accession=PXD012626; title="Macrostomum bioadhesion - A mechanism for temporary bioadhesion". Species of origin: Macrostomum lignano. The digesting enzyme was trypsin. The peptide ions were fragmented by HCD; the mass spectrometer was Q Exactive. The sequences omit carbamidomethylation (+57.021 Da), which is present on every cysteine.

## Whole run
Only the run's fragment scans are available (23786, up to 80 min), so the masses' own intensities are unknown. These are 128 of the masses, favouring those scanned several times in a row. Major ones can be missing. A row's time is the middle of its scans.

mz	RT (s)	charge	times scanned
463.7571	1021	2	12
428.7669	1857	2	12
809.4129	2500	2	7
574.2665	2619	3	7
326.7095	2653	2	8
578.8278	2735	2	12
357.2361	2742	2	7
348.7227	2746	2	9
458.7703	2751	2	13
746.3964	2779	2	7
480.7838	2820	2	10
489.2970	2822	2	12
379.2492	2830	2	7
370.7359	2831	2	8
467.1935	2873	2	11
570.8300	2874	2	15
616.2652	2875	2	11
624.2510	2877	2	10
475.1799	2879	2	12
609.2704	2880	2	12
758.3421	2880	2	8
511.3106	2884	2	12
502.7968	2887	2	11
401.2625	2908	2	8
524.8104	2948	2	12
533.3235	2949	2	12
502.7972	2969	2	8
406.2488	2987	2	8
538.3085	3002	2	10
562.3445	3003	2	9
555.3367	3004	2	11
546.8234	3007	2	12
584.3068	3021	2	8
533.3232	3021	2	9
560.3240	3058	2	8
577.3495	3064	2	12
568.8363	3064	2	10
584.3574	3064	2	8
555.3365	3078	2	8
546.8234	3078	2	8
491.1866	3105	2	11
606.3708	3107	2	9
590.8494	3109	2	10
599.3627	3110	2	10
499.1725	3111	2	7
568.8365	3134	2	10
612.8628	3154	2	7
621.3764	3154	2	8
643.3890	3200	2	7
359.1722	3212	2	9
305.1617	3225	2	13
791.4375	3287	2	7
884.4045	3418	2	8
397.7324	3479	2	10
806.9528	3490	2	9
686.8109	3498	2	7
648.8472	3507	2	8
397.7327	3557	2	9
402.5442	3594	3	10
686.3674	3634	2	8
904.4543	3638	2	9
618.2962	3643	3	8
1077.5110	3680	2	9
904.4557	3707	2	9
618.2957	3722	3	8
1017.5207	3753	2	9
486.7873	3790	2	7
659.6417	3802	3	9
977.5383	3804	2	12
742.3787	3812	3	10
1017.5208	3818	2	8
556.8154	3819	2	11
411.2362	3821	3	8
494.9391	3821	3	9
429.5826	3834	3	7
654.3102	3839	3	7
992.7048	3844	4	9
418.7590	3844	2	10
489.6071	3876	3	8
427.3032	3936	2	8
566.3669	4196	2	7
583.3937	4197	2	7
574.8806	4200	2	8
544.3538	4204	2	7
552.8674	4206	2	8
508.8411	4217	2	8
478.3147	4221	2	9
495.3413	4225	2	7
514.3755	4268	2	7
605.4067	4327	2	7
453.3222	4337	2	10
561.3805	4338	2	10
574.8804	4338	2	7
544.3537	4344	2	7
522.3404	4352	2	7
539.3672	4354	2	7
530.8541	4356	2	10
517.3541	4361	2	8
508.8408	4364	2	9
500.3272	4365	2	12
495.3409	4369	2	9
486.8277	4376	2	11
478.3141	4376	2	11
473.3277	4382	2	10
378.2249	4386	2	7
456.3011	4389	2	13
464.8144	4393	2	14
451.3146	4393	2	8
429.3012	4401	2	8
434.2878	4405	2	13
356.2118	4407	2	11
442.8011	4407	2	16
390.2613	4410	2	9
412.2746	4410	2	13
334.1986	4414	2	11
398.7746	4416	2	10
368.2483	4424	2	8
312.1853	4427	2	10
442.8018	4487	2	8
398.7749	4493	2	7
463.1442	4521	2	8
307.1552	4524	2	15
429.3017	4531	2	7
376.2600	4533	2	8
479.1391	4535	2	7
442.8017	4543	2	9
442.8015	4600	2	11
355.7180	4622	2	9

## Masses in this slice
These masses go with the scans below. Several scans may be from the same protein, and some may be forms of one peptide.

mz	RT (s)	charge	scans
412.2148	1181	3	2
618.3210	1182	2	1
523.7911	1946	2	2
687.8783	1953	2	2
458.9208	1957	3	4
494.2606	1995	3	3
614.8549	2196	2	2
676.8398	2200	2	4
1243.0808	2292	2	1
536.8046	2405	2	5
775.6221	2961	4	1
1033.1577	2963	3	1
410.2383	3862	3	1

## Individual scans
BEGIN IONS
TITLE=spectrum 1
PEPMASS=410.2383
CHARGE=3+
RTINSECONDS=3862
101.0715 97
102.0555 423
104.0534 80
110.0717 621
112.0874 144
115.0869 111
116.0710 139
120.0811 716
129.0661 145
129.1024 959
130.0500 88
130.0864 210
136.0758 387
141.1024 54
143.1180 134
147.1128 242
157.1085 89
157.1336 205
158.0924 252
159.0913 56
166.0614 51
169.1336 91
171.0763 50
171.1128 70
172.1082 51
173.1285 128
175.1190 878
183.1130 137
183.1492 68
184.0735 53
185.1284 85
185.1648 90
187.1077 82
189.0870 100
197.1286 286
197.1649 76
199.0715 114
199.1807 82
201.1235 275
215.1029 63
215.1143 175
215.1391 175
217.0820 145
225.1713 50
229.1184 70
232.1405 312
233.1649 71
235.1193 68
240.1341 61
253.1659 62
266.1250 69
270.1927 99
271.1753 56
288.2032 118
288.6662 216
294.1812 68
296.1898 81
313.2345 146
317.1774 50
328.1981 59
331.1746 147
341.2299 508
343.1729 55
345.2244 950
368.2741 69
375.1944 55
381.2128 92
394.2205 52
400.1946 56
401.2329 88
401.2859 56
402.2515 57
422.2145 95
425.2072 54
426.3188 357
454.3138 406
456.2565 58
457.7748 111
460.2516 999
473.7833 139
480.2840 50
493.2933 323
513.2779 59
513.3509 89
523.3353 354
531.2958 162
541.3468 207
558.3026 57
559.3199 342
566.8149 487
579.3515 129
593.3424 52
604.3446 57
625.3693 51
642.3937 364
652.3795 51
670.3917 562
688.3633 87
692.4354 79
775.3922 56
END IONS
Match: RLAISEVDLGR
Match confidence: 0.99
Runners-up: none
From: Tropomyosin (BOX15_Mlig018936g2, A0A267H1L2)
Matched peaks:
m/z 460.2516: y4
m/z 345.2244: y3
m/z 175.1190: y1
m/z 670.3917: b6
m/z 341.2299: b3
m/z 102.0555: E immonium
m/z 454.3138: b4
m/z 642.3937: a6
m/z 426.3188: a4
m/z 523.3353: b5-H2O
m/z 559.3199: y5
m/z 232.1405: y2
m/z 158.0924: y1-NH3
m/z 541.3468: b5
m/z 215.1143: y2-NH3
m/z 313.2345: a3
m/z 112.0874: R-NH3 immonium
m/z 270.1927: b2
m/z 513.3509: a5
m/z 157.1085: y1-H2O
m/z 688.3633: y6
m/z 253.1659: b2-NH3
m/z 328.1981: y3-NH3
m/z 271.1753: b5 2+
m/z 775.3922: y7
m/z 652.3795: b6-H2O

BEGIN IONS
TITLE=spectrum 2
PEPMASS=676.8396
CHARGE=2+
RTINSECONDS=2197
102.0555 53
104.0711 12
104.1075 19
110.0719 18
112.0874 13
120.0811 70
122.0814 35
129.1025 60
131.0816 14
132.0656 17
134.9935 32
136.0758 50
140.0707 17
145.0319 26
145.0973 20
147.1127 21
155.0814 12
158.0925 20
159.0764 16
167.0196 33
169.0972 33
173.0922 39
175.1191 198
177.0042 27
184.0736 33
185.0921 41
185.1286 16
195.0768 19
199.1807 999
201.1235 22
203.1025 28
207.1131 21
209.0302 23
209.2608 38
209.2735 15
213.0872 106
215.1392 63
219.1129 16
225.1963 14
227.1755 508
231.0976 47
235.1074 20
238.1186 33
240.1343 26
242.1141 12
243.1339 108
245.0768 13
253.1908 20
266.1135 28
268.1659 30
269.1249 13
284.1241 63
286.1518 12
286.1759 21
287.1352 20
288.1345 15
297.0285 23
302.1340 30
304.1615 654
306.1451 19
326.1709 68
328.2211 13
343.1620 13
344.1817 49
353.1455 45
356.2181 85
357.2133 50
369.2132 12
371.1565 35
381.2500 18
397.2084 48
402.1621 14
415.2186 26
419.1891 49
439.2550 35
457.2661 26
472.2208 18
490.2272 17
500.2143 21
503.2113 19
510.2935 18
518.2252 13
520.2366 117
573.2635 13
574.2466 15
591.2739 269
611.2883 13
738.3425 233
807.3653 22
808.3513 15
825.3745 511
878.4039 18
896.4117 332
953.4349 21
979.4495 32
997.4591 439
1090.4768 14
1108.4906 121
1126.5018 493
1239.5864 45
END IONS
Match: LLETASFATDER
Match confidence: 0.99
Runners-up: none
From: Tropomyosin (BOX15_Mlig018936g2, A0A267H1L2)
Matched peaks:
m/z 199.1807: a2
m/z 304.1615: y2
m/z 825.3745: y7
m/z 227.1755: b2
m/z 1126.5018: y10
m/z 997.4591: y9
m/z 896.4117: y8
m/z 591.2739: y5
m/z 738.3425: y6
m/z 175.1191: y1
m/z 1108.4906: y10-H2O
m/z 520.2366: y4
m/z 243.1339: internal-LE
m/z 213.0872: internal-ET-H2O
m/z 356.2181: b3
m/z 120.0811: F immonium
m/z 326.1709: internal-LET-H2O
m/z 284.1241: internal-ETA-H2O
m/z 215.1392: internal-LE-CO
m/z 102.0555: E immonium
m/z 344.1817: internal-LET
m/z 419.1891: y3
m/z 231.0976: internal-ET
m/z 1239.5864: y11
m/z 173.0922: internal-TA
m/z 439.2550: b4-H2O
m/z 979.4495: y9-H2O
m/z 302.1340: internal-ETA
m/z 203.1025: internal-ET-CO
m/z 457.2661: b4
m/z 415.2186: internal-LETA
m/z 807.3653: y7-H2O
m/z 207.1131: internal-SF-CO
m/z 145.0973: internal-TA-CO
m/z 287.1352: y2-NH3
m/z 158.0925: y1-NH3
m/z 235.1074: internal-SF
m/z 503.2113: y4-NH3
m/z 306.1451: internal-ASF
m/z 878.4039: y8-H2O
m/z 510.2935: b5-H2O
m/z 490.2272: y9-H2O 2+
m/z 159.0764: internal-AS
m/z 219.1129: internal-FA
m/z 808.3513: y7-NH3
m/z 574.2466: y5-NH3
m/z 288.1345: internal-ASF-H2O
m/z 402.1621: y3-NH3
m/z 131.0816: internal-AS-CO
m/z 611.2883: y11-H2O 2+
m/z 112.0874: R-NH3 immonium
m/z 328.2211: a3
m/z 245.0768: internal-DE
m/z 573.2635: y5-H2O
m/z 155.0814: internal-TA-H2O
m/z 286.1518: y2-H2O

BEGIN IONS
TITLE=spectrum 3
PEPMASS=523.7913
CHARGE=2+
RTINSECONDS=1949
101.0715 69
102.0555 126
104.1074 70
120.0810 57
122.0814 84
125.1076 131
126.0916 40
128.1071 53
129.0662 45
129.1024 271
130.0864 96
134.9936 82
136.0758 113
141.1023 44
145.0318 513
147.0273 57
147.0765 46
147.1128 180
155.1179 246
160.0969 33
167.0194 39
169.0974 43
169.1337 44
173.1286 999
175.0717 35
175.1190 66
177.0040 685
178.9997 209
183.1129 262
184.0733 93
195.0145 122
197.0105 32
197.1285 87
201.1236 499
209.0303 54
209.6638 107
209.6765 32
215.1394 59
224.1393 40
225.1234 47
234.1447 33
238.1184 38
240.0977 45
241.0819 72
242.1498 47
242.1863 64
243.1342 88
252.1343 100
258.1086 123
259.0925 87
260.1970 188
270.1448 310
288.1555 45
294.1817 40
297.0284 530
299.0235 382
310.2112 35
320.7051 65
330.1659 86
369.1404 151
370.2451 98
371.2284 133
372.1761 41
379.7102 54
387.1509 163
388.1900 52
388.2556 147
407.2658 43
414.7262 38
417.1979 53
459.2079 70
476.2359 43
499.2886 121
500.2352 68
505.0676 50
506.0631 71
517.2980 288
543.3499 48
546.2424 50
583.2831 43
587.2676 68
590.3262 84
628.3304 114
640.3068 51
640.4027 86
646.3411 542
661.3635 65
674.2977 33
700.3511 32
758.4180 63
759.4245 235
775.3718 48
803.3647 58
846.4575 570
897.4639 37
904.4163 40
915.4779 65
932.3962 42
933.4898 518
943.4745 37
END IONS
Match: LSSLEEQLK
Match confidence: 0.99
Runners-up: none
From: Tropomyosin (BOX15_Mlig018936g2, A0A267H1L2)
Matched peaks:
m/z 173.1286: a2
m/z 846.4575: y7
m/z 646.3411: y5
m/z 933.4898: y8
m/z 201.1236: b2
m/z 270.1448: b3-H2O
m/z 517.2980: y4
m/z 129.1024: y1-H2O
m/z 183.1129: b2-H2O
m/z 759.4245: y6
m/z 260.1970: y2
m/z 147.1128: y1
m/z 387.1509: internal-EEQ
m/z 369.1404: internal-EEQ-H2O
m/z 388.2556: y3
m/z 371.2284: y3-NH3
m/z 102.0555: E immonium
m/z 258.1086: internal-EQ
m/z 499.2886: y4-H2O
m/z 628.3304: y5-H2O
m/z 370.2451: y3-H2O
m/z 130.0864: y1-NH3
m/z 243.1342: internal-LE
m/z 259.0925: internal-EE
m/z 330.1659: internal-SLE
m/z 241.0819: internal-EE-H2O
m/z 459.2079: internal-SLEE
m/z 101.0715: Q immonium
m/z 500.2352: internal-LEEQ
m/z 915.4779: y8-H2O
m/z 242.1863: y2-H2O
m/z 215.1394: internal-LE-CO
m/z 417.1979: internal-SSLE
m/z 225.1234: internal-LE-H2O
m/z 242.1498: internal-QL
m/z 147.0765: internal-SS-CO
m/z 288.1555: b3
m/z 240.0977: internal-EQ-H2O
m/z 372.1761: internal-LEE
m/z 414.7262: y7-H2O 2+
m/z 175.0717: internal-SS

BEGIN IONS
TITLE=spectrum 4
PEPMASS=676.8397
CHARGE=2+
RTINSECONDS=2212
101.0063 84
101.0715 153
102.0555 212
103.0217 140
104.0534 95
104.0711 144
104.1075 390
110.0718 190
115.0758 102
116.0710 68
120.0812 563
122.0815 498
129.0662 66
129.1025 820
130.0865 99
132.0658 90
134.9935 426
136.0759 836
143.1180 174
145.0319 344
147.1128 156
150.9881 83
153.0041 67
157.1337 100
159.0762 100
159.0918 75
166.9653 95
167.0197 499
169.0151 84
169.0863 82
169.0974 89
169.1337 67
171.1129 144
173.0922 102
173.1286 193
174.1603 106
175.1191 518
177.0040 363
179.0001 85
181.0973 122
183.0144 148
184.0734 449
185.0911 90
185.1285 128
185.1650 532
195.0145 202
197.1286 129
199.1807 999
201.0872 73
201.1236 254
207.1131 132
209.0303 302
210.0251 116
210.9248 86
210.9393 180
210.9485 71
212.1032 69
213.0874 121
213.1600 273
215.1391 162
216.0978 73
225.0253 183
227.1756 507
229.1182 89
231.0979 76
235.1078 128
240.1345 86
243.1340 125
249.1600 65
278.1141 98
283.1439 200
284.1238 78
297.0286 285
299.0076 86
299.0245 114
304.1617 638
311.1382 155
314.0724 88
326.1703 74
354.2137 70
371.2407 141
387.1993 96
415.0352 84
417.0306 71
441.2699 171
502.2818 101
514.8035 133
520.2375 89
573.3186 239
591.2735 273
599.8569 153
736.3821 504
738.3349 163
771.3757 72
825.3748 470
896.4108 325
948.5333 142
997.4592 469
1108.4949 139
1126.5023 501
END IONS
Same precursor as scan 2 and at about the same time. The peaks in common include scan 2's y2, y4, y5, y6, y7, y8, y9 and y10.
Match: LLETASFATDER
Match confidence: 0.99
Runners-up: none
From: Tropomyosin (BOX15_Mlig018936g2, A0A267H1L2)
Matched peaks:
m/z 199.1807: a2
m/z 304.1617: y2
m/z 120.0812: F immonium
m/z 175.1191: y1
m/z 227.1756: b2
m/z 1126.5023: y10
m/z 825.3748: y7
m/z 997.4592: y9
m/z 896.4108: y8
m/z 591.2735: y5
m/z 102.0555: E immonium
m/z 738.3349: y6
m/z 1108.4949: y10-H2O
m/z 520.2375: y4

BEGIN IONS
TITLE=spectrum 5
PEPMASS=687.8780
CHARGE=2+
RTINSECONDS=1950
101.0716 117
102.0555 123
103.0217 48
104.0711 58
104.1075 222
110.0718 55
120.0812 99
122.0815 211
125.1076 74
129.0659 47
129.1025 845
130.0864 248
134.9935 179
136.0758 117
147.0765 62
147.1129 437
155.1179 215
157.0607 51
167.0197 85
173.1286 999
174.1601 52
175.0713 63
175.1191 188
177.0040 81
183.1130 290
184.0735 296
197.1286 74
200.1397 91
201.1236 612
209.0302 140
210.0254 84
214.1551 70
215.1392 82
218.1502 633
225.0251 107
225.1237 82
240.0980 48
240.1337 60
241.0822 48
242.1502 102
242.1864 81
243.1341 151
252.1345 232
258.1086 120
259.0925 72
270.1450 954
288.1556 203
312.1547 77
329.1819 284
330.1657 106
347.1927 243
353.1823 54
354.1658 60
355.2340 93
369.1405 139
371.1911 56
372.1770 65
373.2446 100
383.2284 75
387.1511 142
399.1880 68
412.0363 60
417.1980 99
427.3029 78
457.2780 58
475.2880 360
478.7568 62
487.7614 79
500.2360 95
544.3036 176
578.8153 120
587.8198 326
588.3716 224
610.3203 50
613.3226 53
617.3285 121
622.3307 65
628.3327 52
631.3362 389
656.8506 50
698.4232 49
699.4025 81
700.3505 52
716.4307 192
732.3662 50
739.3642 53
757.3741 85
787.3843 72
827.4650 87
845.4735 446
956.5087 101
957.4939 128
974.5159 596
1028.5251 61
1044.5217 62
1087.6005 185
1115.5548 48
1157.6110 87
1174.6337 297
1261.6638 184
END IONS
Relative to scan 3, this peptide measures about 328.17 Da heavier. Recurring here: that scan's b2, b3 and y1. Moved by the same mass: scan 3's y2 to 588.3716 (y5 here), y3 to 716.4307 (y6 here), y4 to 845.4735 (y7 here), y5 to 974.5159 (y8 here), y6 to 1087.6005 (y9 here).
Match: LSSLEEQLKEAK
Match confidence: 0.99
Runners-up: none
From: Tropomyosin (BOX15_Mlig018936g2, A0A267H1L2)
Matched peaks:
m/z 173.1286: a2
m/z 270.1450: b3-H2O
m/z 129.1025: y1-H2O
m/z 218.1502: y2
m/z 201.1236: b2
m/z 974.5159: y8
m/z 845.4735: y7
m/z 147.1129: y1
m/z 631.3362: y11 2+
m/z 475.2880: y4
m/z 587.8198: y10 2+
m/z 1174.6337: y10
m/z 183.1130: b2-H2O
m/z 329.1819: y3-H2O
m/z 130.0864: y1-NH3
m/z 347.1927: y3
m/z 588.3716: y5
m/z 288.1556: b3
m/z 716.4307: y6
m/z 1087.6005: y9
m/z 1261.6638: y11
m/z 544.3036: y9 2+
m/z 243.1341: internal-LE
m/z 387.1511: internal-EEQ
m/z 369.1405: internal-EEQ-H2O
m/z 957.4939: y8-NH3
m/z 102.0555: E immonium
m/z 578.8153: y10-H2O 2+
m/z 258.1086: internal-EQ
m/z 101.0716: Q immonium
m/z 330.1657: y3-NH3
m/z 242.1502: internal-QL
m/z 956.5087: y8-H2O
m/z 417.1980: internal-SSLE
m/z 500.2360: internal-LEEQ
m/z 200.1397: y2-H2O
m/z 827.4650: y7-H2O
m/z 1157.6110: b10
m/z 215.1392: internal-LE-CO
m/z 225.1237: internal-LE-H2O
m/z 699.4025: y6-NH3
m/z 242.1864: internal-LK
m/z 487.7614: y8 2+
m/z 383.2284: b4-H2O
m/z 787.3843: b7
m/z 259.0925: internal-EE
m/z 214.1551: internal-QL-CO
m/z 622.3307: y11-H2O 2+
m/z 372.1770: internal-LEE
m/z 175.0713: internal-SS
m/z 478.7568: y8-H2O 2+
m/z 147.0765: internal-SS-CO
m/z 354.1658: internal-LEE-H2O
m/z 457.2780: y4-H2O
m/z 371.1911: internal-EQL
m/z 353.1823: internal-EQL-H2O
m/z 157.0607: internal-SS-H2O
m/z 698.4232: y6-H2O
m/z 241.0822: internal-EE-H2O
m/z 240.0980: internal-EQ-H2O

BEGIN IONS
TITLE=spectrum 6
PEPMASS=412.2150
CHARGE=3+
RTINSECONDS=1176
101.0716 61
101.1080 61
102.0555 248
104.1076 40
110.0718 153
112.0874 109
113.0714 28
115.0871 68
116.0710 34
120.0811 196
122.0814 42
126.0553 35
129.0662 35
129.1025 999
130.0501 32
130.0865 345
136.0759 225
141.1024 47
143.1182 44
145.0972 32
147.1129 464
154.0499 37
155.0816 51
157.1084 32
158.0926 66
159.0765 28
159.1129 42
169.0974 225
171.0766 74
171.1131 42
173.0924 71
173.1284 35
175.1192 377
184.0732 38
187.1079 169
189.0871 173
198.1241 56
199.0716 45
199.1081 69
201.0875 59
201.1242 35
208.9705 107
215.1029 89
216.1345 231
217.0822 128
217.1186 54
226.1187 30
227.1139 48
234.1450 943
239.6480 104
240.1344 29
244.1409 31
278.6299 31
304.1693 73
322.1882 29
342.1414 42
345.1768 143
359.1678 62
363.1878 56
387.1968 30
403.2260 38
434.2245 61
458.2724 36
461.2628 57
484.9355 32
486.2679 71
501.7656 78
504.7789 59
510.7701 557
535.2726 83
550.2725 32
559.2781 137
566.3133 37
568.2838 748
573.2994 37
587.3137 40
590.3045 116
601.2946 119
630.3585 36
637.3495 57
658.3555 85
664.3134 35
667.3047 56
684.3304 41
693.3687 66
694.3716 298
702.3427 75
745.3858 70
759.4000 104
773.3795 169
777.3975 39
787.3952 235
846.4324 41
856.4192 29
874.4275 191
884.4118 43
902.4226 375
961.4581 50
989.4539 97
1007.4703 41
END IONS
Match: VDSRLETAESK
Match confidence: 0.99
Runners-up: none
From: Tropomyosin (BOX15_Mlig018936g2, A0A267H1L2)
Matched peaks:
m/z 129.1025: y1-H2O
m/z 234.1450: y2
m/z 568.2838: y10 2+
m/z 510.7701: y9 2+
m/z 147.1129: y1
m/z 130.0865: y1-NH3
m/z 102.0555: E immonium
m/z 216.1345: y2-H2O
m/z 187.1079: a2
m/z 345.1768: y3-H2O
m/z 559.2781: y10-H2O 2+
m/z 112.0874: R-NH3 immonium
m/z 215.1029: b2
m/z 535.2726: y5
m/z 501.7656: y9-H2O 2+
m/z 486.2679: internal-SRLE
m/z 173.0924: y3-H2O 2+
m/z 359.1678: internal-DSR
m/z 101.1080: K immonium
m/z 434.2245: y4
m/z 363.1878: y3
m/z 217.1186: y2-NH3
m/z 777.3975: y7
m/z 664.3134: y6

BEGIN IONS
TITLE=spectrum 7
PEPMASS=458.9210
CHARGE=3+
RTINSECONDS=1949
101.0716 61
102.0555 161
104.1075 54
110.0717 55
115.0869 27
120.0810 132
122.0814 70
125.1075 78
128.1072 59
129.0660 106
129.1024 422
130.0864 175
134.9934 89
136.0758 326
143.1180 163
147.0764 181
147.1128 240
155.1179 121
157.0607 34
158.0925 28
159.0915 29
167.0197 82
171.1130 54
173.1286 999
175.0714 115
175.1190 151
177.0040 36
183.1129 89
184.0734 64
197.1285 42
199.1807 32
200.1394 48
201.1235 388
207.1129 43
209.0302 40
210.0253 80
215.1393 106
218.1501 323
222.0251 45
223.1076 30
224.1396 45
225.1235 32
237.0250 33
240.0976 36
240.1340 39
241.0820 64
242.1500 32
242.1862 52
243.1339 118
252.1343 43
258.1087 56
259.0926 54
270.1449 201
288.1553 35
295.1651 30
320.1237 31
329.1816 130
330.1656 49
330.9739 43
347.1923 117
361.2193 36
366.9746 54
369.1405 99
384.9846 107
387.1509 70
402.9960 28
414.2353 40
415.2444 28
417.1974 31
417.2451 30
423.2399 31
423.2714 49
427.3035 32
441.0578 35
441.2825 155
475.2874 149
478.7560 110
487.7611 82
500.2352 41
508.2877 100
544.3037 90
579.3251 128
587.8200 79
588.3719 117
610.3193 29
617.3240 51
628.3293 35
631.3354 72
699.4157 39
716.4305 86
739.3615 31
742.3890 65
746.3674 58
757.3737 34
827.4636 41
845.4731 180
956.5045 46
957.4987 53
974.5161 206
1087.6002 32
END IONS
Same neutral mass as scan 5, in a different charge state and at about the same time. Recurring here: scan 5's y6, y7, y8, y8 2+, y9, y9 2+, y10 2+ and y11 2+.
Match: LSSLEEQLKEAK
Match confidence: 0.99
Runners-up: none
From: Tropomyosin (BOX15_Mlig018936g2, A0A267H1L2)
Matched peaks:
m/z 173.1286: a2
m/z 129.1024: y1-H2O
m/z 201.1235: b2
m/z 218.1501: y2
m/z 147.1128: y1
m/z 974.5161: y8
m/z 270.1449: b3-H2O
m/z 147.0764: internal-SS-CO
m/z 845.4731: y7
m/z 130.0864: y1-NH3
m/z 102.0555: E immonium
m/z 475.2874: y4
m/z 329.1816: y3-H2O
m/z 243.1339: internal-LE
m/z 347.1923: y3
m/z 588.3719: y5
m/z 175.0714: internal-SS
m/z 478.7560: y8-H2O 2+
m/z 215.1393: internal-LE-CO
m/z 369.1405: internal-EEQ-H2O
m/z 544.3037: y9 2+
m/z 183.1129: b2-H2O
m/z 716.4305: y6
m/z 487.7611: y8 2+
m/z 587.8200: y10 2+
m/z 631.3354: y11 2+
m/z 387.1509: internal-EEQ
m/z 241.0820: internal-EE-H2O
m/z 101.0716: Q immonium
m/z 258.1087: internal-EQ
m/z 259.0926: internal-EE
m/z 242.1862: internal-LK
m/z 330.1656: y3-NH3
m/z 200.1394: y2-H2O
m/z 956.5045: y8-H2O
m/z 500.2352: internal-LEEQ
m/z 827.4636: y7-H2O
m/z 414.2353: y7-H2O 2+
m/z 240.0976: internal-EQ-H2O
m/z 288.1553: b3
m/z 157.0607: internal-SS-H2O
m/z 242.1500: internal-QL
m/z 225.1235: internal-LE-H2O
m/z 1087.6002: y9
m/z 417.1974: internal-SSLE
m/z 423.2399: y7 2+

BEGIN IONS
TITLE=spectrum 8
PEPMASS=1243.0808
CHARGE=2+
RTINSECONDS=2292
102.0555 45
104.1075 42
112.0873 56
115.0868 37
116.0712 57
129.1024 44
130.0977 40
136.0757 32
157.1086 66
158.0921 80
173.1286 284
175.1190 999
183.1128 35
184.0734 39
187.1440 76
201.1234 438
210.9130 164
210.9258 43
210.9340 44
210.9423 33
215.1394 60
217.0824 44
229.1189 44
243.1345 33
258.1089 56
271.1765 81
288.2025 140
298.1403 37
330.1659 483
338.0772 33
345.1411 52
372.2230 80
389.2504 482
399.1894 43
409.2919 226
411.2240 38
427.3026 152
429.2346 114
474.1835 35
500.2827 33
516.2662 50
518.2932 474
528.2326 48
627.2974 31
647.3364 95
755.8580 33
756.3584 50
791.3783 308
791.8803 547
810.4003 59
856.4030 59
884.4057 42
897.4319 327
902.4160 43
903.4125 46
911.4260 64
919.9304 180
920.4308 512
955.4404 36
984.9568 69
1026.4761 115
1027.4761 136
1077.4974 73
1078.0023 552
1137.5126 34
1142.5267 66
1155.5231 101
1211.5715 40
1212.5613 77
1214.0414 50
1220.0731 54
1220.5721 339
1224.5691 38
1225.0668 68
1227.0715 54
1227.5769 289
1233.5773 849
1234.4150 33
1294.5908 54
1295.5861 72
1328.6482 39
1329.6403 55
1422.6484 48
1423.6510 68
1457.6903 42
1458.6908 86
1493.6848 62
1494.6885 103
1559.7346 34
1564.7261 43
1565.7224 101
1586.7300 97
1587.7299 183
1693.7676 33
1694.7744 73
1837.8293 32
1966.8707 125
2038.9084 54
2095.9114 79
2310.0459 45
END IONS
Match: SLEVSEQEAAQ[Deamidated]REESYEETIR picked at isotope +1
Match confidence: 0.70
Runners-up: SLEVSEQEAAQREESYEETIR picked at isotope +2 (0.15)
The 1 Da shift has two readings: isotope or deamidation.
From: Tropomyosin (BOX15_Mlig018936g2, A0A267H1L2)
Matched peaks for the first candidate:
m/z 175.1190: y1
m/z 1233.5773: prec-H2O 2+
m/z 1078.0023: y18 2+
m/z 791.8803: y13 2+
m/z 920.4308: y15 2+
m/z 330.1659: b3
m/z 389.2504: y3
m/z 518.2932: y4
m/z 201.1234: b2
m/z 897.4319: y7
m/z 173.1286: a2
m/z 1587.7299: b14
m/z 288.2025: y2
m/z 1027.4761: b10-NH3
m/z 1966.8707: b17
m/z 1026.4761: y8
m/z 429.2346: b4
m/z 1494.6885: y12-NH3
m/z 1155.5231: y9
m/z 1565.7224: y13-NH3
m/z 647.3364: y5
m/z 1458.6908: b13
m/z 271.1765: y2-NH3
m/z 158.0921: y1-NH3
m/z 372.2230: y3-NH3
m/z 2095.9114: b18
m/z 187.1440: internal-TI-CO
m/z 1694.7744: y14-NH3
m/z 1295.5861: y10-NH3 M+1
m/z 984.9568: y16 2+
m/z 1423.6510: y11-NH3
m/z 1142.5267: y19 2+
m/z 157.1086: y1-H2O
m/z 911.4260: y15-H2O 2+
m/z 1493.6848: y12-H2O
m/z 215.1394: internal-TI
m/z 810.4003: y6
m/z 856.4030: y14 2+
m/z 112.0873: R-NH3 immonium
m/z 258.1089: internal-EQ
m/z 1329.6403: b12
m/z 2038.9084: y17-NH3
m/z 1294.5908: y10-NH3
m/z 345.1411: internal-SEQ
m/z 516.2662: b5
m/z 756.3584: y12 2+
m/z 1422.6484: y11-H2O
m/z 903.4125: b8 M+1
m/z 2310.0459: b20
m/z 102.0555: E immonium
m/z 229.1189: internal-EV
m/z 217.0824: internal-SE
m/z 1564.7261: y13-H2O
m/z 902.4160: b8
m/z 884.4057: b8-H2O
m/z 411.2240: b4-H2O
m/z 955.4404: b9-H2O
m/z 183.1128: b2-H2O
m/z 474.1835: internal-SEQE
m/z 1137.5126: y9-H2O
m/z 1559.7346: a14
m/z 1693.7676: y14-H2O
m/z 243.1345: internal-LE
m/z 500.2827: y4-H2O
m/z 1837.8293: b16
m/z 136.0757: Y immonium
m/z 627.2974: b6-H2O

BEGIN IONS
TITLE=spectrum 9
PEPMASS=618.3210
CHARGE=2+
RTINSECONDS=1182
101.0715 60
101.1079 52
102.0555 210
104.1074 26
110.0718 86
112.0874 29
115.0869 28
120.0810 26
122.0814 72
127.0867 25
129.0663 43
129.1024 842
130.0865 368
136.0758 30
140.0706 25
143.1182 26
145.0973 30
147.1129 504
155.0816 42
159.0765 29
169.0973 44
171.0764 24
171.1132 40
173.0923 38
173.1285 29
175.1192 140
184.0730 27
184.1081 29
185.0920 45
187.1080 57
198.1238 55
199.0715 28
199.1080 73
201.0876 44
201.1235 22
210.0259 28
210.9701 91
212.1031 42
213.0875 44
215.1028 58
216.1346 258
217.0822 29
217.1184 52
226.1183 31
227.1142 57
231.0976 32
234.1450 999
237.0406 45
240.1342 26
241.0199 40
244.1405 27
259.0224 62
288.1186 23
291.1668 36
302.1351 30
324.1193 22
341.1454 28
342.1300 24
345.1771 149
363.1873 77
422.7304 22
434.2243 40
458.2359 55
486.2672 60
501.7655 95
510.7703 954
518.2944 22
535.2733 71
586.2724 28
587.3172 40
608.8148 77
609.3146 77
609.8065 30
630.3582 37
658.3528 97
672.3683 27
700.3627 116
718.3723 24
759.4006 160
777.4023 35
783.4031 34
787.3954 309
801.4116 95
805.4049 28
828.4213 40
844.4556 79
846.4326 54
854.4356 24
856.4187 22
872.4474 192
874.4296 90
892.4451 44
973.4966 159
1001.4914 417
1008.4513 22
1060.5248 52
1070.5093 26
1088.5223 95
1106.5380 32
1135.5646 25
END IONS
Match: VDSRLETAESK picked at isotope +1
Match confidence: 0.99
Runners-up: none
From: Tropomyosin (BOX15_Mlig018936g2, A0A267H1L2)
Matched peaks:
m/z 234.1450: y2
m/z 510.7703: y9 2+
m/z 129.1024: y1-H2O
m/z 147.1129: y1
m/z 1001.4914: b9
m/z 130.0865: y1-NH3
m/z 216.1346: y2-H2O
m/z 102.0555: E immonium
m/z 872.4474: b8
m/z 973.4966: a9
m/z 345.1771: y3-H2O
m/z 700.3627: b6
m/z 501.7655: y9-H2O 2+
m/z 1088.5223: b10
m/z 801.4116: b7
m/z 844.4556: a8
m/z 363.1873: y3
m/z 608.8148: prec-H2O 2+
m/z 609.3146: prec-H2O 2+ M+1
m/z 535.2733: y5
m/z 486.2672: internal-SRLE
m/z 215.1028: b2
m/z 187.1080: a2
m/z 458.2359: b4
m/z 217.1184: y2-NH3
m/z 1060.5248: a10
m/z 101.1079: K immonium
m/z 213.0875: internal-ET-H2O
m/z 201.0876: internal-AE
m/z 155.0816: internal-TA-H2O
m/z 434.2243: y4
m/z 173.0923: internal-TA
m/z 777.4023: y7
m/z 783.4031: b7-H2O
m/z 231.0976: internal-ET
m/z 302.1351: b3
m/z 145.0973: internal-TA-CO
m/z 112.0874: R-NH3 immonium
m/z 217.0822: internal-ES
m/z 199.0715: internal-ES-H2O
m/z 672.3683: a6
m/z 244.1405: internal-SR
m/z 1070.5093: b10-H2O
m/z 1135.5646: y10
m/z 854.4356: b8-H2O
m/z 288.1186: internal-AES

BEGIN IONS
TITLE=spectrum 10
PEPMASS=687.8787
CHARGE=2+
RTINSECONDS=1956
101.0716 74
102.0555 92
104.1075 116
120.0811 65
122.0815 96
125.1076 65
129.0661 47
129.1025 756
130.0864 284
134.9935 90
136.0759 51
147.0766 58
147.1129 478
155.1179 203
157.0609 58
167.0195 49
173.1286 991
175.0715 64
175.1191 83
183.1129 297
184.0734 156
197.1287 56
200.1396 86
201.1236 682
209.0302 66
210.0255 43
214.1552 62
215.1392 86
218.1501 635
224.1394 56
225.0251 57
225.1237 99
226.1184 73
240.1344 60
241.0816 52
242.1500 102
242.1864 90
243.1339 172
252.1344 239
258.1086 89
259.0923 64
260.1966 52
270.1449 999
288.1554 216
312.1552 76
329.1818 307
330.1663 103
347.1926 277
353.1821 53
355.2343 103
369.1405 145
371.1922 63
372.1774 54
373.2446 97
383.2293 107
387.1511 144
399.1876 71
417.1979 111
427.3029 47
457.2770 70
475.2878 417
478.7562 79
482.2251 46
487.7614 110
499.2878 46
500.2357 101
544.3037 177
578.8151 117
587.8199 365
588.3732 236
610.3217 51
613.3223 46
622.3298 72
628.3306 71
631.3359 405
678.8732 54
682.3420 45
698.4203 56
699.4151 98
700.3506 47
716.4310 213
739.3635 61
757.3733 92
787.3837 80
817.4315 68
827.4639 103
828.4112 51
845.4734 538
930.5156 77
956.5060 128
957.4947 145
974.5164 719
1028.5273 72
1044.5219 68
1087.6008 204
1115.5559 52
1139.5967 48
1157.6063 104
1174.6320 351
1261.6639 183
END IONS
Same precursor as scan 5 and at about the same time. The peaks in common include that scan's y8, y8 2+, y9, y9 2+, y10, y10 2+, y11 and y11 2+.
Match: LSSLEEQLKEAK
Match confidence: 0.99
Runners-up: none
From: Tropomyosin (BOX15_Mlig018936g2, A0A267H1L2)
Matched peaks:
m/z 270.1449: b3-H2O
m/z 173.1286: a2
m/z 129.1025: y1-H2O
m/z 974.5164: y8
m/z 201.1236: b2
m/z 218.1501: y2
m/z 845.4734: y7
m/z 147.1129: y1
m/z 475.2878: y4
m/z 631.3359: y11 2+
m/z 587.8199: y10 2+
m/z 1174.6320: y10
m/z 329.1818: y3-H2O
m/z 183.1129: b2-H2O
m/z 130.0864: y1-NH3
m/z 347.1926: y3
m/z 588.3732: y5
m/z 288.1554: b3
m/z 716.4310: y6
m/z 1087.6008: y9
m/z 1261.6639: y11
m/z 544.3037: y9 2+
m/z 243.1339: internal-LE
m/z 369.1405: internal-EEQ-H2O
m/z 957.4947: y8-NH3
m/z 387.1511: internal-EEQ
m/z 956.5060: y8-H2O
m/z 578.8151: y10-H2O 2+
m/z 417.1979: internal-SSLE
m/z 487.7614: y8 2+
m/z 383.2293: b4-H2O
m/z 1157.6063: b10
m/z 827.4639: y7-H2O
m/z 330.1663: y3-NH3
m/z 242.1500: internal-QL
m/z 500.2357: internal-LEEQ
m/z 225.1237: internal-LE-H2O
m/z 102.0555: E immonium
m/z 242.1864: internal-LK
m/z 258.1086: internal-EQ
m/z 215.1392: internal-LE-CO
m/z 200.1396: y2-H2O
m/z 787.3837: b7
m/z 478.7562: y8-H2O 2+
m/z 101.0716: Q immonium
m/z 622.3298: y11-H2O 2+
m/z 457.2770: y4-H2O
m/z 175.0715: internal-SS
m/z 259.0923: internal-EE
m/z 371.1922: internal-EQL
m/z 214.1552: internal-QL-CO
m/z 157.0609: internal-SS-H2O
m/z 147.0766: internal-SS-CO
m/z 698.4203: y6-H2O
m/z 372.1774: internal-LEE
m/z 678.8732: prec-H2O 2+
m/z 353.1821: internal-EQL-H2O
m/z 241.0816: internal-EE-H2O
m/z 1139.5967: b10-H2O
m/z 499.2878: internal-EQLK

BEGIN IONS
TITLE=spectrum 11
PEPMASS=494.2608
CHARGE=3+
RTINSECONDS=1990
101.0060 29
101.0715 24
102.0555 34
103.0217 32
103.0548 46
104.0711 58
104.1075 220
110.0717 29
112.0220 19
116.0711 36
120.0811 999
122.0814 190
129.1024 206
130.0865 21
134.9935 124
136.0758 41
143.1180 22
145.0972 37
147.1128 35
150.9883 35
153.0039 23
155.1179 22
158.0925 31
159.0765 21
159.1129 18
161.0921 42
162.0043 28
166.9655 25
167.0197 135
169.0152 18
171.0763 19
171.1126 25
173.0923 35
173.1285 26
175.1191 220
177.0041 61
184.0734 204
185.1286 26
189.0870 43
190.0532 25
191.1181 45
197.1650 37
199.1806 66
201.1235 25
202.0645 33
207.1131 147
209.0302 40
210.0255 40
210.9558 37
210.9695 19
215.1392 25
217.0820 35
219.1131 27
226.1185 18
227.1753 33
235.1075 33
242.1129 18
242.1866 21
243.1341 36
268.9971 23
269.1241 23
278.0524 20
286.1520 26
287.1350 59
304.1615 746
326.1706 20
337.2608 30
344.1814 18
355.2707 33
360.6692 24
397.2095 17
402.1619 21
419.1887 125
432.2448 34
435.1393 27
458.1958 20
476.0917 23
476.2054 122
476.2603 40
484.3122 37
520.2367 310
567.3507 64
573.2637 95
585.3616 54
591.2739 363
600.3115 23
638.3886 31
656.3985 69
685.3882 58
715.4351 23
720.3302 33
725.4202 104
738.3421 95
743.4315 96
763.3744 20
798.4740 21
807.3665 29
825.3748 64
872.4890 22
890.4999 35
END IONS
Against scan 4, this peptide measures about 128.10 Da heavier. The peaks in common include that scan's y1, y2, y4, y5, y6 and y7. Shifted by that mass: scan 4's b2 to 355.2707 (b3 here).
Match: KLLETASFATDER
Match confidence: 0.99
Runners-up: none
From: Tropomyosin (BOX15_Mlig018936g2, A0A267H1L2)
Matched peaks:
m/z 120.0811: F immonium
m/z 304.1615: y2
m/z 591.2739: y5
m/z 520.2367: y4
m/z 175.1191: y1
m/z 207.1131: internal-SF-CO
m/z 419.1887: y3
m/z 725.4202: b7-H2O
m/z 743.4315: b7
m/z 573.2637: y5-H2O
m/z 738.3421: y6
m/z 656.3985: b6
m/z 199.1806: internal-LL-CO
m/z 567.3507: b5-H2O
m/z 825.3748: y7
m/z 287.1350: y2-NH3
m/z 585.3616: b5
m/z 191.1181: internal-FA-CO
m/z 189.0870: internal-TD-CO
m/z 484.3122: b4
m/z 145.0972: internal-TA-CO
m/z 243.1341: internal-LE
m/z 173.0923: internal-TA
m/z 890.4999: b8
m/z 217.0820: internal-TD
m/z 102.0555: E immonium
m/z 355.2707: b3
m/z 720.3302: y6-H2O
m/z 227.1753: internal-LL
m/z 235.1075: internal-SF
m/z 638.3886: b6-H2O
m/z 158.0925: y1-NH3
m/z 337.2608: b3-H2O
m/z 807.3665: y7-H2O
m/z 219.1131: internal-FA
m/z 286.1520: y2-H2O
m/z 215.1392: internal-LE-CO
m/z 360.6692: y6-H2O 2+
m/z 715.4351: a7
m/z 872.4890: b8-H2O
m/z 242.1866: b2
m/z 159.0765: internal-AS
m/z 402.1619: y3-NH3
m/z 326.1706: internal-LET-H2O
m/z 344.1814: internal-LET

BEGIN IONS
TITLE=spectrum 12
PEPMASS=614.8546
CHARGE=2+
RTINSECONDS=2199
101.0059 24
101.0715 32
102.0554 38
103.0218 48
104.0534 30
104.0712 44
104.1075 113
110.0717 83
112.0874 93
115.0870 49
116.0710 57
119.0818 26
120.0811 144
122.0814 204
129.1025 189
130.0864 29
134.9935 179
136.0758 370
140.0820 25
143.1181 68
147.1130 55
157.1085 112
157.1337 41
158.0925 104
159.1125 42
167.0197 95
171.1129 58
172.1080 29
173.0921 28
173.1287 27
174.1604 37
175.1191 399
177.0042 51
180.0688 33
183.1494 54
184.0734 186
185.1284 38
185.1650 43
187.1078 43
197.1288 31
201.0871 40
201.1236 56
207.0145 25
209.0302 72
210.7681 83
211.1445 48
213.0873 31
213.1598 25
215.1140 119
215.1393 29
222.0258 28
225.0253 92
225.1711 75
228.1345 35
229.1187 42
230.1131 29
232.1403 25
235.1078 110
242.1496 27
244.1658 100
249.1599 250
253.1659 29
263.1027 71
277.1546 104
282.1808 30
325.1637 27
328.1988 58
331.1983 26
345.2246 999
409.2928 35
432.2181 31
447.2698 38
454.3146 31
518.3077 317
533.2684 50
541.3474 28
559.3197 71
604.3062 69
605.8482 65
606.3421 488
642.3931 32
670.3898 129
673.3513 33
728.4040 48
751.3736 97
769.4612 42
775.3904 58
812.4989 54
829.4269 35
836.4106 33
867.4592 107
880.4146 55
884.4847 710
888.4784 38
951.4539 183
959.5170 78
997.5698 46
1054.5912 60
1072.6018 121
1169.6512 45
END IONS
Same neutral mass as scan 1, at another charge, but 28 min earlier. Recurring here: that scan's b4, b5, b6, y1, y2, y3, y5 and y7.
Match: RLAISEVDLGR
Match confidence: 0.99
Runners-up: none
From: Tropomyosin (BOX15_Mlig018936g2, A0A267H1L2)
Matched peaks:
m/z 345.2246: y3
m/z 884.4847: b8
m/z 606.3421: prec-NH3 2+
m/z 175.1191: y1
m/z 670.3898: b6
m/z 1072.6018: y10
m/z 215.1140: y2-NH3
m/z 157.1085: y1-H2O
m/z 867.4592: b8-NH3
m/z 158.0925: y1-NH3
m/z 112.0874: R-NH3 immonium
m/z 959.5170: y9
m/z 559.3197: y5
m/z 143.1181: internal-LG-CO
m/z 605.8482: prec-H2O 2+
m/z 1054.5912: b10
m/z 775.3904: y7
m/z 171.1129: internal-LG
m/z 328.1988: y3-NH3
m/z 201.1236: internal-IS
m/z 997.5698: b9
m/z 229.1187: internal-EV
m/z 769.4612: b7
m/z 157.1337: internal-LA-CO
m/z 102.0554: E immonium
m/z 185.1284: internal-LA
m/z 888.4784: y8
m/z 642.3931: a6
m/z 454.3146: b4
m/z 253.1659: b2-NH3
m/z 541.3474: b5
m/z 173.1287: internal-IS-CO
m/z 232.1403: y2

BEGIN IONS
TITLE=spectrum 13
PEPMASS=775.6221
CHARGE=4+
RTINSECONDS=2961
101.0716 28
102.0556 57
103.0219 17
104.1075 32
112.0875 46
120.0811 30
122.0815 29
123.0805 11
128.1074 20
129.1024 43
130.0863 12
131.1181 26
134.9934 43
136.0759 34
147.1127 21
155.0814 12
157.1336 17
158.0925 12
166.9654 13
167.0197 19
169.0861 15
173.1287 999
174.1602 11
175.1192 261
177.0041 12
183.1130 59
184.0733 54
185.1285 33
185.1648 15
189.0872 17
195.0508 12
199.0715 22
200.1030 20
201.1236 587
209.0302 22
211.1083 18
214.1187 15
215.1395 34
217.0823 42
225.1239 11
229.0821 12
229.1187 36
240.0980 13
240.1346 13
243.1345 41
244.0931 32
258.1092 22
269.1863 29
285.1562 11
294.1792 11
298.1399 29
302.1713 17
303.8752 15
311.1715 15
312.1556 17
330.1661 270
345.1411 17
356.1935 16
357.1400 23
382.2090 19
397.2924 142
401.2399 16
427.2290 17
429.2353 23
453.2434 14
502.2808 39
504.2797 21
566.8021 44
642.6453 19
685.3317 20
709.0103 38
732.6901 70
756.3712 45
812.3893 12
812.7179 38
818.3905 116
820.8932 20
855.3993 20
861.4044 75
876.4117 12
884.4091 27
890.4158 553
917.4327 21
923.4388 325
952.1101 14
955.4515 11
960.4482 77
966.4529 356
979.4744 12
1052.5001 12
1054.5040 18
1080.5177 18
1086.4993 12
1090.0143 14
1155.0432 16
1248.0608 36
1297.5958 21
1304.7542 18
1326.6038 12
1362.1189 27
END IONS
Match: SLEVSEQEAAQREESYEETIRELTDR picked at isotope +2
Match confidence: 0.99
Runners-up: none
From: Tropomyosin (BOX15_Mlig018936g2, A0A267H1L2)
Matched peaks:
m/z 173.1287: a2
m/z 201.1236: b2
m/z 890.4158: y22 3+
m/z 966.4529: y24 3+
m/z 923.4388: y23 3+
m/z 330.1661: b3
m/z 175.1192: y1
m/z 818.3905: y20 3+
m/z 861.4044: y21 3+
m/z 732.6901: y18 3+
m/z 183.1130: b2-H2O
m/z 102.0556: E immonium
m/z 112.0875: R-NH3 immonium
m/z 756.3712: y12 2+
m/z 566.8021: y9 2+
m/z 217.0823: internal-SE
m/z 243.1345: internal-LE
m/z 502.2808: y8 2+
m/z 709.0103: y17 3+
m/z 229.1187: internal-EV
m/z 136.0759: Y immonium
m/z 215.1395: internal-TI
m/z 101.0716: Q immonium
m/z 884.4091: b8-H2O
m/z 429.2353: b4
m/z 258.1092: internal-EQ
m/z 199.0715: internal-SE-H2O
m/z 504.2797: y4
m/z 1297.5958: b22 2+
m/z 685.3317: y16 3+
m/z 200.1030: internal-AQ
m/z 820.8932: y13 2+
m/z 642.6453: y15 3+
m/z 211.1083: internal-EV-H2O
m/z 1054.5040: y17-NH3 2+
m/z 312.1556: b3-H2O
m/z 345.1411: internal-SEQ
m/z 302.1713: a3
m/z 189.0872: internal-SE-CO
m/z 401.2399: a4
m/z 1090.0143: y18-NH3 2+
m/z 240.0980: internal-EQ-H2O
m/z 876.4117: y14-H2O 2+
m/z 158.0925: y1-NH3
m/z 1326.6038: y22-NH3 2+
m/z 225.1239: internal-LE-H2O

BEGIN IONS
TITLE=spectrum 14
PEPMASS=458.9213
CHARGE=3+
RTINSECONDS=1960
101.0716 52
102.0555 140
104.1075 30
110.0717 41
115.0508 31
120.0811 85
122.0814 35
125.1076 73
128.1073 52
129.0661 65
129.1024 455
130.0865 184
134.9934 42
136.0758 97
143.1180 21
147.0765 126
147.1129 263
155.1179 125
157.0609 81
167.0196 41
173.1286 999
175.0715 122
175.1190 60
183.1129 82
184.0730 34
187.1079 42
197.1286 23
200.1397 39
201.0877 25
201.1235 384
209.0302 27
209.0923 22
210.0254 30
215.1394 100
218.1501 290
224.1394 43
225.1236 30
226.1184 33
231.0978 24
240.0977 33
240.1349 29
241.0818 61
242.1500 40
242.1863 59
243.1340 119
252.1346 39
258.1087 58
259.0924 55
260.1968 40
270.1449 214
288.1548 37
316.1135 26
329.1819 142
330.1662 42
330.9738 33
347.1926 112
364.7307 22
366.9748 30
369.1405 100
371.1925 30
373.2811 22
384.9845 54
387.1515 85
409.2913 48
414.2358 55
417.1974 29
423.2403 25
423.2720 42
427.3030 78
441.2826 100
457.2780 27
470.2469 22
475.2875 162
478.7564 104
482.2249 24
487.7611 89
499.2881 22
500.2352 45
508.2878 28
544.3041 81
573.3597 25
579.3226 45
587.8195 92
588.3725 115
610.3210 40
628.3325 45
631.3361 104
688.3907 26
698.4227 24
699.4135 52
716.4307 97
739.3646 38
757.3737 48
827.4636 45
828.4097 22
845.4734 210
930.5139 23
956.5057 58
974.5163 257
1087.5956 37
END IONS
Same neutral mass as scan 5, at another charge and at about the same time. The peaks in common include that scan's y6, y7, y8, y8 2+, y9, y9 2+, y10 2+ and y11 2+.
Match: LSSLEEQLKEAK
Match confidence: 0.99
Runners-up: none
From: Tropomyosin (BOX15_Mlig018936g2, A0A267H1L2)
Matched peaks:
m/z 173.1286: a2
m/z 129.1024: y1-H2O
m/z 201.1235: b2
m/z 218.1501: y2
m/z 147.1129: y1
m/z 974.5163: y8
m/z 270.1449: b3-H2O
m/z 845.4734: y7
m/z 130.0865: y1-NH3
m/z 475.2875: y4
m/z 329.1819: y3-H2O
m/z 102.0555: E immonium
m/z 147.0765: internal-SS-CO
m/z 175.0715: internal-SS
m/z 243.1340: internal-LE
m/z 588.3725: y5
m/z 347.1926: y3
m/z 631.3361: y11 2+
m/z 478.7564: y8-H2O 2+
m/z 369.1405: internal-EEQ-H2O
m/z 215.1394: internal-LE-CO
m/z 716.4307: y6
m/z 587.8195: y10 2+
m/z 487.7611: y8 2+
m/z 387.1515: internal-EEQ
m/z 183.1129: b2-H2O
m/z 157.0609: internal-SS-H2O
m/z 544.3041: y9 2+
m/z 241.0818: internal-EE-H2O
m/z 242.1863: internal-LK
m/z 258.1087: internal-EQ
m/z 956.5057: y8-H2O
m/z 259.0924: internal-EE
m/z 414.2358: y7-H2O 2+
m/z 101.0716: Q immonium
m/z 500.2352: internal-LEEQ
m/z 827.4636: y7-H2O
m/z 330.1662: y3-NH3
m/z 242.1500: internal-QL
m/z 200.1397: y2-H2O
m/z 1087.5956: y9
m/z 288.1548: b3
m/z 240.0977: internal-EQ-H2O
m/z 225.1236: internal-LE-H2O
m/z 371.1925: internal-EQL
m/z 417.1974: internal-SSLE
m/z 457.2780: y4-H2O
m/z 423.2403: y7 2+
m/z 201.0877: internal-EA
m/z 698.4227: y6-H2O
m/z 231.0978: internal-EE-CO
m/z 499.2881: internal-EQLK

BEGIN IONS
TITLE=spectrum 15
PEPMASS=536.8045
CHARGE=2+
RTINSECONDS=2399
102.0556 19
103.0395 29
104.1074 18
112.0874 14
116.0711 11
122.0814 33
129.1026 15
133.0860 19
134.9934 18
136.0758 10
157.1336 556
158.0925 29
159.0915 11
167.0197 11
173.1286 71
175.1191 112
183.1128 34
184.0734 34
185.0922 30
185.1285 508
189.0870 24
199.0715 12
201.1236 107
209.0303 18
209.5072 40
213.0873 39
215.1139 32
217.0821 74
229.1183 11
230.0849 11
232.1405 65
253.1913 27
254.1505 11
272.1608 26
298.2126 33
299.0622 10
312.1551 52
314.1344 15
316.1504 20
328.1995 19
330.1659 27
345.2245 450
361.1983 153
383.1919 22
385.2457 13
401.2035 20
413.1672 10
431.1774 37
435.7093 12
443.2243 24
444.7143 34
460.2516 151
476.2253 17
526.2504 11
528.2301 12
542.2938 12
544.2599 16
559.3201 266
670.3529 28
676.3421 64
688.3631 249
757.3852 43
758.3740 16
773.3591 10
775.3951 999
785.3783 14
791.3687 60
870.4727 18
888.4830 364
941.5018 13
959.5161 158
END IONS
Relative to scan 1, the neutral mass is about 156.10 Da lighter. The peaks in common include scan 1's y1, y2, y3, y4, y5, y6 and y7. Moved by the same mass: that scan's b3 to 185.1285 (b2 here), b4 to 298.2126 (b3 here), b5 to 385.2457 (b4 here).
Match: LAISEVDLGR
Match confidence: 0.99
Runners-up: none
From: Tropomyosin (BOX15_Mlig018936g2, A0A267H1L2)
Matched peaks:
m/z 775.3951: y7
m/z 157.1336: a2
m/z 185.1285: b2
m/z 345.2245: y3
m/z 888.4830: y8
m/z 559.3201: y5
m/z 688.3631: y6
m/z 959.5161: y9
m/z 460.2516: y4
m/z 175.1191: y1
m/z 201.1236: internal-IS
m/z 217.0821: internal-SE
m/z 173.1286: internal-IS-CO
m/z 232.1405: y2
m/z 312.1551: internal-ISE-H2O
m/z 757.3852: y7-H2O
m/z 431.1774: internal-SEVD
m/z 183.1128: internal-IS-H2O
m/z 298.2126: b3
m/z 215.1139: y2-NH3
m/z 158.0925: y1-NH3
m/z 670.3529: y6-H2O
m/z 330.1659: internal-ISE
m/z 272.1608: internal-AIS
m/z 189.0870: internal-SE-CO
m/z 443.2243: y4-NH3
m/z 401.2035: internal-AISE
m/z 316.1504: internal-SEV
m/z 102.0556: E immonium
m/z 328.1995: y3-NH3
m/z 870.4727: y8-H2O
m/z 758.3740: y7-NH3
m/z 112.0874: R-NH3 immonium
m/z 941.5018: y9-H2O
m/z 385.2457: b4
m/z 542.2938: y5-NH3
m/z 199.0715: internal-SE-H2O
m/z 254.1505: internal-AIS-H2O
m/z 229.1183: internal-EV

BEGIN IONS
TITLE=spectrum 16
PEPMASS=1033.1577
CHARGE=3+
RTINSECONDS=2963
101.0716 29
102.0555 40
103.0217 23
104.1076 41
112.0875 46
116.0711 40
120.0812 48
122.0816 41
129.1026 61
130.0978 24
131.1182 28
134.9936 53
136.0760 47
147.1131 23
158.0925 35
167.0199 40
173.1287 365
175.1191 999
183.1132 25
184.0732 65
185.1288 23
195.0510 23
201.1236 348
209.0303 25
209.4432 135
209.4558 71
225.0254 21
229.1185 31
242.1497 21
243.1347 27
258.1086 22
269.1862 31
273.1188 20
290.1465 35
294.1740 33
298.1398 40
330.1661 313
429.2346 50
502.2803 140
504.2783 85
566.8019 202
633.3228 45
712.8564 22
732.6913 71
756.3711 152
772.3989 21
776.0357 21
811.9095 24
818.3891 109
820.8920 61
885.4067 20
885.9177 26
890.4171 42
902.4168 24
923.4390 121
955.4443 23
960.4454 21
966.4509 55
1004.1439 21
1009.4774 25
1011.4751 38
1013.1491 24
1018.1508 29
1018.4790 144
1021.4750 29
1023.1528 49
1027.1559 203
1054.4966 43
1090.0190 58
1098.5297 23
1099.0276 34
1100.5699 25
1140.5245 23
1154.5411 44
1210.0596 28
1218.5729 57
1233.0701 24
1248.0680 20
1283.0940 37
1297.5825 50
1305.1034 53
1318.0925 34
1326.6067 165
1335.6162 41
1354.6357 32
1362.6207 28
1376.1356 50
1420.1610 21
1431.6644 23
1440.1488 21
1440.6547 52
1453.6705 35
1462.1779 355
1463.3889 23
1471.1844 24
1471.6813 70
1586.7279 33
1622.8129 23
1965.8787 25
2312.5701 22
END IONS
Match: SLEVSEQEAAQREESYEETIRELTDR
Match confidence: 0.99
Runners-up: none
From: Tropomyosin (BOX15_Mlig018936g2, A0A267H1L2)
Matched peaks:
m/z 175.1191: y1
m/z 173.1287: a2
m/z 1462.1779: b25 2+
m/z 201.1236: b2
m/z 330.1661: b3
m/z 1027.1559: prec-H2O 3+
m/z 566.8019: y9 2+
m/z 1326.6067: y22-NH3 2+
m/z 756.3711: y12 2+
m/z 1018.4790: y16-H2O 2+
m/z 502.2803: y8 2+
m/z 923.4390: y23 3+
m/z 504.2783: y4
m/z 820.8920: y13 2+
m/z 1090.0190: y18-NH3 2+
m/z 1218.5729: y20-NH3 2+
m/z 966.4509: y24 3+
m/z 1440.6547: b13-NH3
m/z 1376.1356: y23-NH3 2+
m/z 429.2346: b4
m/z 136.0760: Y immonium
m/z 112.0875: R-NH3 immonium
m/z 633.3228: y5
m/z 1154.5411: b11-H2O
m/z 1054.4966: y17-NH3 2+
m/z 102.0555: E immonium
m/z 1283.0940: y21-NH3 2+
m/z 158.0925: y1-NH3
m/z 1453.6705: b25-NH3 2+
m/z 290.1465: y2
m/z 1099.0276: y18 2+ M+1
m/z 1586.7279: b14
m/z 229.1185: internal-EV
m/z 101.0716: Q immonium
m/z 243.1347: internal-LE
m/z 1965.8787: b17
m/z 183.1132: b2-H2O
m/z 1233.0701: b21 2+
m/z 902.4168: b8
m/z 1098.5297: y18 2+
m/z 955.4443: b9-H2O
m/z 712.8564: y11 2+
m/z 258.1086: internal-EQ
m/z 1004.1439: y25 3+
m/z 772.3989: y6-NH3
m/z 273.1188: y2-NH3
m/z 885.4067: y14 2+

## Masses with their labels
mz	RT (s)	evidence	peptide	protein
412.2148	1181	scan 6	VDSRLETAESK	Tropomyosin (A0A267H1L2)
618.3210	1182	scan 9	VDSRLETAESK picked at isotope +1	Tropomyosin (A0A267H1L2)
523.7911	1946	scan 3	LSSLEEQLK	Tropomyosin (A0A267H1L2)
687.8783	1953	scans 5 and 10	LSSLEEQLKEAK	Tropomyosin (A0A267H1L2)
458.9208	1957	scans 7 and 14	LSSLEEQLKEAK	Tropomyosin (A0A267H1L2)
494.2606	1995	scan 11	KLLETASFATDER	Tropomyosin (A0A267H1L2)
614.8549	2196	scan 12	RLAISEVDLGR	Tropomyosin (A0A267H1L2)
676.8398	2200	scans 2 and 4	LLETASFATDER	Tropomyosin (A0A267H1L2)
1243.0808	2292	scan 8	SLEVSEQEAAQ[Deamidated]REESYEETIR picked at isotope +1 (uncertain)	Tropomyosin (A0A267H1L2)
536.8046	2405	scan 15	LAISEVDLGR	Tropomyosin (A0A267H1L2)
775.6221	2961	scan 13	SLEVSEQEAAQREESYEETIRELTDR picked at isotope +2	Tropomyosin (A0A267H1L2)
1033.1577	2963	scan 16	SLEVSEQEAAQREESYEETIRELTDR	Tropomyosin (A0A267H1L2)
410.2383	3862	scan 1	RLAISEVDLGR	Tropomyosin (A0A267H1L2)

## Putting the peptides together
- Scans 1, 2, 3, 4, 5, 6, 7, 8, 9, 10, 11, 12, 13, 14, 15 and 16: 9 peptides of Tropomyosin (BOX15_Mlig018936g2, A0A267H1L2). These scans cover residues 184-208, 224-245 and 262-287 of its 340 residues.